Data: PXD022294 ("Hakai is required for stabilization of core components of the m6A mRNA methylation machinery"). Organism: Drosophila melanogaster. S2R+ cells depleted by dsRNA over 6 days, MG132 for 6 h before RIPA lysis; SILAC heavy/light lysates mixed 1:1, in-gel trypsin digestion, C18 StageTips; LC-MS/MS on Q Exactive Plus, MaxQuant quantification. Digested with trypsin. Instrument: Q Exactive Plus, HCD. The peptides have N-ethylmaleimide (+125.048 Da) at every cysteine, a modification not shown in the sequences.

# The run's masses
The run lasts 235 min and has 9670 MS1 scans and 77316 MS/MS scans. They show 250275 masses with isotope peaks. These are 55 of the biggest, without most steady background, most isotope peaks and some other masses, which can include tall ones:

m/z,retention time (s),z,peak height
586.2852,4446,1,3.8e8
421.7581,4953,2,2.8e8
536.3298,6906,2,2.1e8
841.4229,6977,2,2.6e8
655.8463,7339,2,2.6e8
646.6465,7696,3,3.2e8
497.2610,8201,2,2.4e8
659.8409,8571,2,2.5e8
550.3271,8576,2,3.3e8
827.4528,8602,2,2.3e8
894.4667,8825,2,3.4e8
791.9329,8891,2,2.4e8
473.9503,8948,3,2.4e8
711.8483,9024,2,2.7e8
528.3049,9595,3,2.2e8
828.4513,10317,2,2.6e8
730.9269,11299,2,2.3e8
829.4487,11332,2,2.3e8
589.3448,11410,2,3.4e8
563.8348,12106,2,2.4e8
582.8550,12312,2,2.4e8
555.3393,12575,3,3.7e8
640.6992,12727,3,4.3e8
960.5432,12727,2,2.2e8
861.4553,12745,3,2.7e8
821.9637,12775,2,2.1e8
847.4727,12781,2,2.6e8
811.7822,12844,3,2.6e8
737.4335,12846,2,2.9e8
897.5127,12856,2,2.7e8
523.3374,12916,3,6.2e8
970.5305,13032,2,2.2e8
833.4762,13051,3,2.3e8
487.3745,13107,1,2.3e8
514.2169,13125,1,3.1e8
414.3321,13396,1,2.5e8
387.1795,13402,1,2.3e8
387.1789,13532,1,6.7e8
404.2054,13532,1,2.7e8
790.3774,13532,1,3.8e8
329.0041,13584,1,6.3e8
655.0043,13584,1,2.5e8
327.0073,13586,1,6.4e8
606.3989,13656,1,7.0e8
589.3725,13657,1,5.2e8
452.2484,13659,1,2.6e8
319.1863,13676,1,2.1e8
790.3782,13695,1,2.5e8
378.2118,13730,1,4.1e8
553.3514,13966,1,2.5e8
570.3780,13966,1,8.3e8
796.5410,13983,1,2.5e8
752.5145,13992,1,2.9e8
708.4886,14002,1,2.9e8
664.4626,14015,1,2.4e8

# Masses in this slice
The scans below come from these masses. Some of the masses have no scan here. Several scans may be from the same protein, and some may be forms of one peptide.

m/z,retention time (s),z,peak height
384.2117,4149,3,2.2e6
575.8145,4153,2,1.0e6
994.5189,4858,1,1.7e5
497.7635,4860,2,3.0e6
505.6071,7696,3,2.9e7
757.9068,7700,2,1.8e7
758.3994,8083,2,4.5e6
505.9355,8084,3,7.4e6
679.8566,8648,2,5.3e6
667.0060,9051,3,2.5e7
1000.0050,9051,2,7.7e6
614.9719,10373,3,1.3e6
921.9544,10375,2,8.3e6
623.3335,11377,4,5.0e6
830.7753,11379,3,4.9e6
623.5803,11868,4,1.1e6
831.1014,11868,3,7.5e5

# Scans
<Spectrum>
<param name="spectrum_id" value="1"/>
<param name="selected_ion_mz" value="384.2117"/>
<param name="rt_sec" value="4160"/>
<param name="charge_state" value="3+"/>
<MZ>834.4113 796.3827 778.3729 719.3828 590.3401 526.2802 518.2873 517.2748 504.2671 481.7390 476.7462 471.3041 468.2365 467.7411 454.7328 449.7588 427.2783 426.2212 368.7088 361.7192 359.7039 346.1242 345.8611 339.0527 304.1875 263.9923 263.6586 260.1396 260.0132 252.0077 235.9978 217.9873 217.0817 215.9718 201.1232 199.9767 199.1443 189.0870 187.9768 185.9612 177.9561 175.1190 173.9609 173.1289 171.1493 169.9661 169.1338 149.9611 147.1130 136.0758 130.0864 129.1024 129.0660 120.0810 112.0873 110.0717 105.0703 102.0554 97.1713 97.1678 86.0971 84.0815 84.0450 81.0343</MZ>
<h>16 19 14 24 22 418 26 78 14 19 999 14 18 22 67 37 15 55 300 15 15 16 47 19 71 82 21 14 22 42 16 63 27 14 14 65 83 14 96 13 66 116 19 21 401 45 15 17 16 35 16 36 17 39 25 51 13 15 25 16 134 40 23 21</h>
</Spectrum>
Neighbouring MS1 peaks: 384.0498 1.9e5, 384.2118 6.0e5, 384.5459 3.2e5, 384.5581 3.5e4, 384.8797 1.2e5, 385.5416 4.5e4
Fragment annotation: y1 175.1190; y4++ 304.1875; y5++ 368.7088; y6++ 426.2212; y7++ 476.7462; y8++ 526.2802; b2 199.1443; y3-NH3 427.2783; y4-NH3 590.3401; y5-NH3 719.3828; y5-H2O++ 359.7039; y6-NH3 834.4113; y7-H2O++ 467.7411; y7-NH3++ 468.2365; y8-H2O++ 517.2748; a2 171.1493; int VT-CO 173.1289; int TD-CO 189.0870; int VT 201.1232; int TD 217.0817; int TDE 346.1242; imm. E-H2O 84.0450; imm. L/I 86.0971; imm. E 102.0554; imm. R-NH3 112.0873; imm. Y 136.0758
Peptide call: VVTDEYLRR [almost certain]

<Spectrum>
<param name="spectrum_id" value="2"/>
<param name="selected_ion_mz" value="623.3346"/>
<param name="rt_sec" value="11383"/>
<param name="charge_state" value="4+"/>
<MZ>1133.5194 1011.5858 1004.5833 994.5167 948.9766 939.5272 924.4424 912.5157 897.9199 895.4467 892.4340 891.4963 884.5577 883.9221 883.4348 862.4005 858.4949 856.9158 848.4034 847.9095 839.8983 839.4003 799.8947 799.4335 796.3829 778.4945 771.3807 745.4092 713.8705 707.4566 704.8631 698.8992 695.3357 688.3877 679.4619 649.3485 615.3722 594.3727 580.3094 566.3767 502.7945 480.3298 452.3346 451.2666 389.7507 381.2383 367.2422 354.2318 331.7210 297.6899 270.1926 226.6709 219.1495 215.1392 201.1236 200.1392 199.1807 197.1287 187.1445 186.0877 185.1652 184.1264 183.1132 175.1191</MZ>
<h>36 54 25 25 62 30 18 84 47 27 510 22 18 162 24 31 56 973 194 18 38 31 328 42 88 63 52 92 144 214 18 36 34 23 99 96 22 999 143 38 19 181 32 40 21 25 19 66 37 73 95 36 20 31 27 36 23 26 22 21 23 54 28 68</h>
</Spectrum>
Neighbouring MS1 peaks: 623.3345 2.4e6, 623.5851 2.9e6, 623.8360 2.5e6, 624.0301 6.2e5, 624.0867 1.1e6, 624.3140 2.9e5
Fragment annotation: y1 175.1191; y3 451.2666; y4 580.3094; y5 695.3357; y6 796.3829; y7 895.4467; y8 994.5167; y10++ 649.3485; y11++ 713.8705; y12++ 771.3807; y13++ 799.8947; y14++ 856.9158; y15++ 892.4340; y16++ 948.9766; b2 270.1926; b3 367.2422; b3++ 184.1264; b4 480.3298; b5 594.3727; b5++ 297.6899; b6 707.4566; b6++ 354.2318; b7 778.4945; b7++ 389.7507; y11-H2O++ 704.8631; y14-H2O++ 847.9095; y14-NH3++ 848.4034; y15-H2O++ 883.4348; y15-NH3++ 883.9221; b7-NH3++ 381.2383; a4 452.3346; a5 566.3767; a6 679.4619; int VT-H2O 183.1132; int AN 186.0877; int VT 201.1236
Peptide call: RLPLNIANGDEFRVVTDEYLR [almost certain]

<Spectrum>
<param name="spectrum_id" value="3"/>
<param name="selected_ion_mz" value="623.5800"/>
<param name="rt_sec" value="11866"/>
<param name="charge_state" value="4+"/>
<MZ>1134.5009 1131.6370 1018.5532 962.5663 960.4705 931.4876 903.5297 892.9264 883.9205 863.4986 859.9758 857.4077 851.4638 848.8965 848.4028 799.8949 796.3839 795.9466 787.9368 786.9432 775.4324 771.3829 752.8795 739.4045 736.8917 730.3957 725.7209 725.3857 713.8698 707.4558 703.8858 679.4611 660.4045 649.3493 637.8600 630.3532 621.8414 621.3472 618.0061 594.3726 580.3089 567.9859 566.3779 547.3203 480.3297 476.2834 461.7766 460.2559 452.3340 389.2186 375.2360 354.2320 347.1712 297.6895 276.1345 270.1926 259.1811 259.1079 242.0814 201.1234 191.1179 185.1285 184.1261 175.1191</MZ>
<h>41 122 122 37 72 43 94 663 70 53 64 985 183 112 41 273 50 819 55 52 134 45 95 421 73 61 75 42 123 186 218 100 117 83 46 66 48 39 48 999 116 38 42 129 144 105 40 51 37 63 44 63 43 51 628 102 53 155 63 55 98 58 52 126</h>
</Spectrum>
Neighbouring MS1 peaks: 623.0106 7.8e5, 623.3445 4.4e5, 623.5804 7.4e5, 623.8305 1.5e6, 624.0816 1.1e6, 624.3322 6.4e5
Compared with scan 2, this peptide measures about 0.98 Da heavier. Recurring here: that scan's b6++, y1, y4, y6, y10++, y11++, y12++ and y13++. Moved by the same mass, divided by the ion's charge: that scan's y14++ to 857.4077, y15++ to 892.9264.
Fragment annotation: y1 175.1191; y4 580.3089; y6 796.3839; y10++ 649.3493; y11++ 713.8698; y12++ 771.3829; y13++ 799.8949; y14++ 857.4077; y15++ 892.9264; b2 270.1926; b3++ 184.1261; b4 480.3297; b5 594.3726; b5++ 297.6895; b6 707.4558; b6++ 354.2320; y14-H2O++ 848.4028; y14-NH3++ 848.8965; y15-H2O++ 883.9205; a4 452.3340; a5 566.3779; a6 679.4611; int IA 185.1285; int VT 201.1234
Peptide call: RLPLNIAN(+0.98)GDEFRVVTDEYLR [almost certain]

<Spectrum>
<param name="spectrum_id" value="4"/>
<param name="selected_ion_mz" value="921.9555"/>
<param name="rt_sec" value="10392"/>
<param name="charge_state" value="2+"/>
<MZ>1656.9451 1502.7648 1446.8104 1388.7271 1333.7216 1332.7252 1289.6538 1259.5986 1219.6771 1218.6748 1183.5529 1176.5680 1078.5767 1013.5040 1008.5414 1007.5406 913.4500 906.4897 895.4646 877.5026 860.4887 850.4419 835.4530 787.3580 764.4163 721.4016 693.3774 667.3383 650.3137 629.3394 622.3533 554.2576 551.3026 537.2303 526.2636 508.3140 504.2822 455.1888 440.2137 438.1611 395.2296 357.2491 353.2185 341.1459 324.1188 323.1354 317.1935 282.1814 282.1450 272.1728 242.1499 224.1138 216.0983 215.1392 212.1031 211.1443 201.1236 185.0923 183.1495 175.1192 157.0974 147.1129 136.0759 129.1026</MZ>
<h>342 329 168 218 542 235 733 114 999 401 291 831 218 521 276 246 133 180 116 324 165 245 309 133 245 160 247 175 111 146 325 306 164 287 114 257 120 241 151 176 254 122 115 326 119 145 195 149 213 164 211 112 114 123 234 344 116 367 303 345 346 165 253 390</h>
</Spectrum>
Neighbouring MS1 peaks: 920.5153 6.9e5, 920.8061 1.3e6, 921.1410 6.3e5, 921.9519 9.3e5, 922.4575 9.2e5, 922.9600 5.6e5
Fragment annotation: y1 175.1192; y3 317.1935; y6 721.4016; y7 850.4419; y8 1013.5040; y9 1176.5680; y10 1289.6538; y11 1388.7271; y12 1502.7648; b2 212.1031; b3 341.1459; b4 455.1888; b5 554.2576; b6 667.3383; b3-H2O 323.1354; b3-NH3 324.1188; b4-NH3 438.1611; b5-NH3 537.2303; b6-NH3 650.3137; a5 526.2636; parent-NH3++ 913.4500; int PENV 440.2137; imm. Y 136.0759
Peptide call: NPENVLYYEQYIAAR [almost certain]
Probable second peptide in the scan: DAKEQSQPSSSLPIAAAATAAAAATTTTK (3+, m/z 920.47): y1 147.1129; y5 551.3026; y7 693.3774; y8 764.4163; b7 787.3580; y9 835.4530; y10 906.4897; y11 1007.5406; y12 1078.5767

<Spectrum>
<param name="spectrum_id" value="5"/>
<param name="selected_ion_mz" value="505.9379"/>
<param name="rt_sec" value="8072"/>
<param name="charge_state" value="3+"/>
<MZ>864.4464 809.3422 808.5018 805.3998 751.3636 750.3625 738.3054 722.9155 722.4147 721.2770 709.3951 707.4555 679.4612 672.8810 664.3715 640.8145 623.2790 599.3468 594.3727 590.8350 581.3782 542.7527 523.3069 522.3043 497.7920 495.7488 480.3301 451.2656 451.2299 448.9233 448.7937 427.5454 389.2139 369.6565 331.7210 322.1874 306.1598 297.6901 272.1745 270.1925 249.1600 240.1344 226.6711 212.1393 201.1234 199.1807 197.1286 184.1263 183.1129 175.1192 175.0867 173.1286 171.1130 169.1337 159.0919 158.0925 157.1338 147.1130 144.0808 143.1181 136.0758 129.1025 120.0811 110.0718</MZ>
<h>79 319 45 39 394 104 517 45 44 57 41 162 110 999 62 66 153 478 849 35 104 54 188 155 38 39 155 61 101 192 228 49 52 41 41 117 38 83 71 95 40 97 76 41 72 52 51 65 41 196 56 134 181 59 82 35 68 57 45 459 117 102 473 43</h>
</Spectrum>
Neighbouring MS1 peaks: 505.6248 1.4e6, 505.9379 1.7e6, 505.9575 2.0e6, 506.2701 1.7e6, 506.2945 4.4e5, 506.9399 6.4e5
Compared with scan 3, the neutral mass is about 975.50 Da lighter. Recurring here: scan 3's b2, b3++, b4, b5, b5++, b6 and y1. Shifted by that mass, divided by the ion's charge: scan 3's y14++ to 369.6565 (y6++ here).
Fragment annotation: y1 175.1192; y2 322.1874; y3 451.2299; y5 623.2790; y6 738.3054; y6++ 369.6565; y7 809.3422; b2 270.1925; b3++ 184.1263; b4 480.3301; b5 594.3727; b5++ 297.6901; b6 707.4555; y1-NH3 158.0925; y6-NH3 721.2770; a6 679.4612; imm. F 120.0811
Peptide call: RLPLNIAN(+0.98)GDEFR [highly likely]

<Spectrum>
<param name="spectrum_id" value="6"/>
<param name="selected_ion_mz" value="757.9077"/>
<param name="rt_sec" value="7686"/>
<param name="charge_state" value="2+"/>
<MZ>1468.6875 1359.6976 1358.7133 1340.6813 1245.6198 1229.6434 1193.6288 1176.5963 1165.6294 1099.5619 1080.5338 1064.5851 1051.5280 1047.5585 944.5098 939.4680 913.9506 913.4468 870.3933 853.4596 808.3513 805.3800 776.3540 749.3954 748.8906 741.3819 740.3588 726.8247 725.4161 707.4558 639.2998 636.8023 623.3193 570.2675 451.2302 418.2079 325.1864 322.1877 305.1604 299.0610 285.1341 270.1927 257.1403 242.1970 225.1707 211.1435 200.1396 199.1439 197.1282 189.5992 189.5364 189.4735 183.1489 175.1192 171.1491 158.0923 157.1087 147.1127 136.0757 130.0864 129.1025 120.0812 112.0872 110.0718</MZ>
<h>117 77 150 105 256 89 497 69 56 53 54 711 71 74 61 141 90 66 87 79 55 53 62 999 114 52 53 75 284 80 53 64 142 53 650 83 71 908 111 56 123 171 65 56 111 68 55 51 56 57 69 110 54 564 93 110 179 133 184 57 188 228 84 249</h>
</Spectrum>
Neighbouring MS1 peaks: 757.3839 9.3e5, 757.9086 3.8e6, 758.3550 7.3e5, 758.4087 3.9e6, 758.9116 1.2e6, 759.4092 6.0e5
Against scan 5, the neutral mass is about 0.99 Da lighter. Recurring here: scan 5's b2, b6, y1, y2 and y3. Shifted by that mass: that scan's y7 to 808.3513.
Fragment annotation: y1 175.1192; y2 322.1877; y3 451.2302; y7 808.3513; y11 1245.6198; y11++ 623.3193; y12 1358.7133; b2 270.1927; b6 707.4558; b10 1064.5851; b11 1193.6288; y1-H2O 157.1087; y1-NH3 158.0923; y2-NH3 305.1604; b10-NH3 1047.5585; b11-NH3 1176.5963; a2 242.1970; a11 1165.6294; parent-NH3++ 749.3954; int LP-CO 183.1489; int LP 211.1435; int PLN 325.1864; imm. R-NH3 112.0872; imm. F 120.0812
Peptide call: RLPLNIANGDEFR [almost certain]

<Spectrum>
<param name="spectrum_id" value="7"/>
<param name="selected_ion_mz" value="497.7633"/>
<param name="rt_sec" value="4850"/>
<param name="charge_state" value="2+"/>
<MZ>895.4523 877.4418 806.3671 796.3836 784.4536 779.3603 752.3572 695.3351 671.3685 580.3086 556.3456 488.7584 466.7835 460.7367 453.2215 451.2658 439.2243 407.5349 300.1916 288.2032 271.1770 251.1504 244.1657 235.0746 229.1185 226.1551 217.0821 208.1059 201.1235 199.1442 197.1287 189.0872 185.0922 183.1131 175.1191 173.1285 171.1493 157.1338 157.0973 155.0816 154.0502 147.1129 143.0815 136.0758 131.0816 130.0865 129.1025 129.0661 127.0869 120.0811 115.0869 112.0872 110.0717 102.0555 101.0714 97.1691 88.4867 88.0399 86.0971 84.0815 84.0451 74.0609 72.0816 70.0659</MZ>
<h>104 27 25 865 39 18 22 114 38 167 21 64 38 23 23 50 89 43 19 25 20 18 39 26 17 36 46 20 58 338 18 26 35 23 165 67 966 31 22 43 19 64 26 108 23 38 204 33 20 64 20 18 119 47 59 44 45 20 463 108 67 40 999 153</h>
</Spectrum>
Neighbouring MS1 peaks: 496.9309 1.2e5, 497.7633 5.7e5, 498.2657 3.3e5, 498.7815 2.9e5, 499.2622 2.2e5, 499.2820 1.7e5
Compared with scan 2, the neutral mass is about 1495.80 Da lighter. The peaks in common include scan 2's y1, y3, y4, y5, y6 and y7.
Fragment annotation: y1 175.1191; y2 288.2032; y3 451.2658; y4 580.3086; y5 695.3351; y6 796.3836; y7 895.4523; b2 199.1442; b3 300.1916; y2-NH3 271.1770; y6-NH3 779.3603; y7-H2O 877.4418; y7-H2O++ 439.2243; a2 171.1493; parent-H2O++ 488.7584; int VT-CO 173.1285; int VT-H2O 183.1131; int TD-CO 189.0872; int VT 201.1235; int TD 217.0821; imm. V 72.0816; imm. T 74.0609; imm. E-H2O 84.0451; imm. L/I 86.0971; imm. D 88.0399; imm. E 102.0555; imm. R-NH3 112.0872; imm. Y 136.0758
Peptide call: VVTDEYLR [almost certain]

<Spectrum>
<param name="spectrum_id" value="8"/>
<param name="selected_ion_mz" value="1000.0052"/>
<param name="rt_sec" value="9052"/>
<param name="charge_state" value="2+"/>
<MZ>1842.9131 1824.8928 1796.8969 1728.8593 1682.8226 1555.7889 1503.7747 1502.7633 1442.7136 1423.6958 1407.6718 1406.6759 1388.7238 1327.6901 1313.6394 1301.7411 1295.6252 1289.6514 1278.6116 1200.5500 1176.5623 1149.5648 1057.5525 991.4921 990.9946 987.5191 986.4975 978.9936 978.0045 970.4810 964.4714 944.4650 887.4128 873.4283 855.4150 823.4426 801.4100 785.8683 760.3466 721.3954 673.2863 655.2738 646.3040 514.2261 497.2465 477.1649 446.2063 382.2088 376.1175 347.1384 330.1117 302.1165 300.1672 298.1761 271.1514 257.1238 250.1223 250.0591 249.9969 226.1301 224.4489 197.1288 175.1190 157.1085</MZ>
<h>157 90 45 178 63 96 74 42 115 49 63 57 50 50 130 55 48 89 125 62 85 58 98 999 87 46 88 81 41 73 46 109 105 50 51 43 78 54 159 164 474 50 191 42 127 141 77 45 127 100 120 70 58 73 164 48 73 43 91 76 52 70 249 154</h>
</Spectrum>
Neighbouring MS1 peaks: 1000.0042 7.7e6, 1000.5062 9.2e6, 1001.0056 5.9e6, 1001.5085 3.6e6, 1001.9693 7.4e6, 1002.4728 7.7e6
Relative to scan 4, the neutral mass is about 156.10 Da heavier. Recurring here: scan 4's y1, y6, y9, y10, y11 and y12. Moved by the same mass: scan 4's b3 to 497.2465 (b4 here), b6 to 823.4426 (b7 here).
Fragment annotation: y1 175.1190; y6 721.3954; y9 1176.5623; y10 1289.6514; y11 1388.7238; y12 1502.7633; y14 1728.8593; y15 1842.9131; b2 271.1514; b4 497.2465; b7 823.4426; b8 986.4975; b9 1149.5648; b10 1278.6116; b11 1406.6759; b13 1682.8226; b15 1824.8928; y1-H2O 157.1085; y3-NH3 300.1672; a15 1796.8969; parent-H2O++ 990.9946; parent-NH3++ 991.4921; b11 isotope 1407.6718; y12 isotope 1503.7747
Peptide call: RNPENVLYYEQYIAAR [almost certain]
Probable second peptide in the scan: GAM(+15.99)AVIDGNVLAINPGEDTK (2+, m/z 1001.00): b4 347.1384; b5 446.2063; y6 646.3040; y7 760.3466; y8 873.4283; y9 944.4650; y10 1057.5525; y13 1327.6901; y14 1442.7136; y15 1555.7889

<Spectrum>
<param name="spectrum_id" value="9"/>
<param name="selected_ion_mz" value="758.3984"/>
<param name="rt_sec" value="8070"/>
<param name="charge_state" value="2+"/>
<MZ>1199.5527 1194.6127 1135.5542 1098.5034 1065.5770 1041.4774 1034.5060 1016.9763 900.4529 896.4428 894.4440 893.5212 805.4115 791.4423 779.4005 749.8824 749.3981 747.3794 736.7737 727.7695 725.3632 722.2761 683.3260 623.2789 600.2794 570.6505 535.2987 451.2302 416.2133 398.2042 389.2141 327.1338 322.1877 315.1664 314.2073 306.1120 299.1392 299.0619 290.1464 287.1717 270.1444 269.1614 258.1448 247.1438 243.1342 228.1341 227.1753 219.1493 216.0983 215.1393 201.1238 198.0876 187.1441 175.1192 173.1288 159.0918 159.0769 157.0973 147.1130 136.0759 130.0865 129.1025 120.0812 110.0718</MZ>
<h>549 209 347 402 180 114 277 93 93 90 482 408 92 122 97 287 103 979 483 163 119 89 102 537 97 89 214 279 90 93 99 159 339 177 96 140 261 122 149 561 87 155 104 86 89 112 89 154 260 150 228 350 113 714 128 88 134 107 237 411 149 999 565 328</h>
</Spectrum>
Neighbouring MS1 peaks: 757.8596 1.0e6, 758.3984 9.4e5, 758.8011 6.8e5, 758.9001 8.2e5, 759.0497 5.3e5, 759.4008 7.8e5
Fragment annotation: y1 175.1192; y2 322.1877; y3 451.2302; y5 623.2789; b8 893.5212; b10 1065.5770; b11 1194.6127; parent-H2O++ 749.3981; parent-NH3++ 749.8824; imm. F 120.0812
Peptide call: RLPLNIAN(+0.98)GDEFR [about even]

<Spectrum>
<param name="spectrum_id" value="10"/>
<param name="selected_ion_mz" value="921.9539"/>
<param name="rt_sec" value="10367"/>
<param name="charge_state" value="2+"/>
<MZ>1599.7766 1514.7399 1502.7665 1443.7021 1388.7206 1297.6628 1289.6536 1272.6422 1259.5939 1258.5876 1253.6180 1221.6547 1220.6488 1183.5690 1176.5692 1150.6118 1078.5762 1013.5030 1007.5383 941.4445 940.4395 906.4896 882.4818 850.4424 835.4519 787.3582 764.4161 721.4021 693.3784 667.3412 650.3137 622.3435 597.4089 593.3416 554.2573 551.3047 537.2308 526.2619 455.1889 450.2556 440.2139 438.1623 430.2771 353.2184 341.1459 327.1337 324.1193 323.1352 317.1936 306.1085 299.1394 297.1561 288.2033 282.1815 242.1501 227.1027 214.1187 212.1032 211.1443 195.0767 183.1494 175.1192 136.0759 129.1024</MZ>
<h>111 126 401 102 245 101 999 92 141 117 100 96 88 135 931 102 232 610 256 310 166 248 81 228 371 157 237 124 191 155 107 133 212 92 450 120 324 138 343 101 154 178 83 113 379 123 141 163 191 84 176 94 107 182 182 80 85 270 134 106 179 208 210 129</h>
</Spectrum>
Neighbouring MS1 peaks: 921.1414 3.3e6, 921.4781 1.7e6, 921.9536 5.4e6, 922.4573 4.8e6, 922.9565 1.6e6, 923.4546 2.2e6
The same precursor as scan 4 and at about the same time. Shared peaks include that scan's y3, y6, y7, y8, y9, y10, y11 and y12.
Fragment annotation: y1 175.1192; y3 317.1936; y4 430.2771; y5 593.3416; y6 721.4021; y7 850.4424; y8 1013.5030; y9 1176.5692; y10 1289.6536; y11 1388.7206; y12 1502.7665; b2 212.1032; b3 341.1459; b4 455.1889; b5 554.2573; b6 667.3412; b2-NH3 195.0767; b3-H2O 323.1352; b3-NH3 324.1193; b4-NH3 438.1623; b5-NH3 537.2308; b6-NH3 650.3137; a5 526.2619; int NV 214.1187; int PE 227.1027; int YY-CO 299.1394; int YY 327.1337; int PENV 440.2139; imm. Y 136.0759
Peptide call: NPENVLYYEQYIAAR [almost certain]
Probable second peptide in the scan: DAKEQSQPSSSLPIAAAATAAAAATTTTK (3+, m/z 920.47): y4 450.2556; y5 551.3047; y6 622.3435; y7 693.3784; y8 764.4161; b7 787.3582; y9 835.4519; y10 906.4896; y11 1007.5383; y12 1078.5762; y14 1220.6488; b12 1258.5876

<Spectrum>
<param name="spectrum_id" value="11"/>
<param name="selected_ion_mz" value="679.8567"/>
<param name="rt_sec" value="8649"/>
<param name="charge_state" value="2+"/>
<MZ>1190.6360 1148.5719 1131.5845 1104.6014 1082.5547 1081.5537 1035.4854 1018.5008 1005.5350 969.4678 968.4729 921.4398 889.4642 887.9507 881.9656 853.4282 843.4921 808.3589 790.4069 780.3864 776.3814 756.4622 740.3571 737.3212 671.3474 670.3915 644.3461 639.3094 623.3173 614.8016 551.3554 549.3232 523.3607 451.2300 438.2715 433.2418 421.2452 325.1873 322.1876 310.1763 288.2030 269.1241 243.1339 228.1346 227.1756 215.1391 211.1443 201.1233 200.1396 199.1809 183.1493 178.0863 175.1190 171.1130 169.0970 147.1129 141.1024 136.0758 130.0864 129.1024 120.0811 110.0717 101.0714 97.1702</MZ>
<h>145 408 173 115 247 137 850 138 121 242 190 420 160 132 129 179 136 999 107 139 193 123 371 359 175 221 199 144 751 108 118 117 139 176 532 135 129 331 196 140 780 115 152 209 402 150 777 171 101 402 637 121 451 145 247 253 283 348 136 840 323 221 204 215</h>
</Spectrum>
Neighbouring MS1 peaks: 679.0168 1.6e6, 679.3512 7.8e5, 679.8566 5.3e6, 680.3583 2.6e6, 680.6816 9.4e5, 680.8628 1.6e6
Against scan 6, this peptide measures about 156.10 Da lighter. Recurring here: scan 6's y1, y2, y3, y7 and y11++. Shifted by that mass: that scan's b6 to 551.3554 (b5 here).
Fragment annotation: y1 175.1190; y2 322.1876; y3 451.2300; y6 737.3212; y7 808.3589; y8 921.4398; y9 1035.4854; y10 1148.5719; y11++ 623.3173; b2 211.1443; b4 438.2715; b5 551.3554; y11-NH3++ 614.8016; b4-NH3 421.2452; a2 183.1493; a5 523.3607; parent-NH3++ 671.3474; int LN-CO 200.1396; int LN 228.1346; int PLN 325.1873; imm. F 120.0811
Peptide call: LPLNIANGDEFR [almost certain]
Probable second peptide in the scan: ATNPAAQQAVLDLTSNQYK (3+, m/z 678.35): y1 147.1129; y2 310.1763; y5 639.3094; y6 740.3571; y8 968.4729; y9 1081.5537

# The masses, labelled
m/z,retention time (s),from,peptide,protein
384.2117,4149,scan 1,VVTDEYLRR,Naa15-16
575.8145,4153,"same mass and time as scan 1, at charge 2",VVTDEYLRR,Naa15-16
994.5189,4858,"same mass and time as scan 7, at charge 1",VVTDEYLR,Naa15-16
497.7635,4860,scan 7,VVTDEYLR,Naa15-16
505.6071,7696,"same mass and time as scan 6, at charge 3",RLPLNIANGDEFR,Naa15-16
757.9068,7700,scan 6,RLPLNIANGDEFR,Naa15-16
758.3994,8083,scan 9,RLPLNIAN(+0.98)GDEFR (only a guess),"Naa15-16, if the peptide is right"
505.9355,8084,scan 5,RLPLNIAN(+0.98)GDEFR,Naa15-16
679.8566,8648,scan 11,LPLNIANGDEFR,Naa15-16
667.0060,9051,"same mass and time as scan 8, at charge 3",RNPENVLYYEQYIAAR,Naa15-16
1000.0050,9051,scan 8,RNPENVLYYEQYIAAR,Naa15-16
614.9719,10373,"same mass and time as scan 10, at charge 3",NPENVLYYEQYIAAR,Naa15-16
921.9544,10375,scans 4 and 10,NPENVLYYEQYIAAR,Naa15-16
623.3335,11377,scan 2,RLPLNIANGDEFRVVTDEYLR,Naa15-16
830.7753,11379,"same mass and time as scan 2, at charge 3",RLPLNIANGDEFRVVTDEYLR,Naa15-16
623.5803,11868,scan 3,RLPLNIAN(+0.98)GDEFRVVTDEYLR,Naa15-16
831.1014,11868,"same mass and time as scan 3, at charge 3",RLPLNIAN(+0.98)GDEFRVVTDEYLR,Naa15-16

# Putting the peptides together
- Scans 1, 2, 3, 4, 5, 6, 7, 8, 10 and 11: 7 peptides of N(Alpha)-acetyltransferase 15/16, isoform A (Naa15-16, Q9VWI2). These scans cover residues 253-268 and 295-316 of its 890 residues. Scan 9 may belong here too.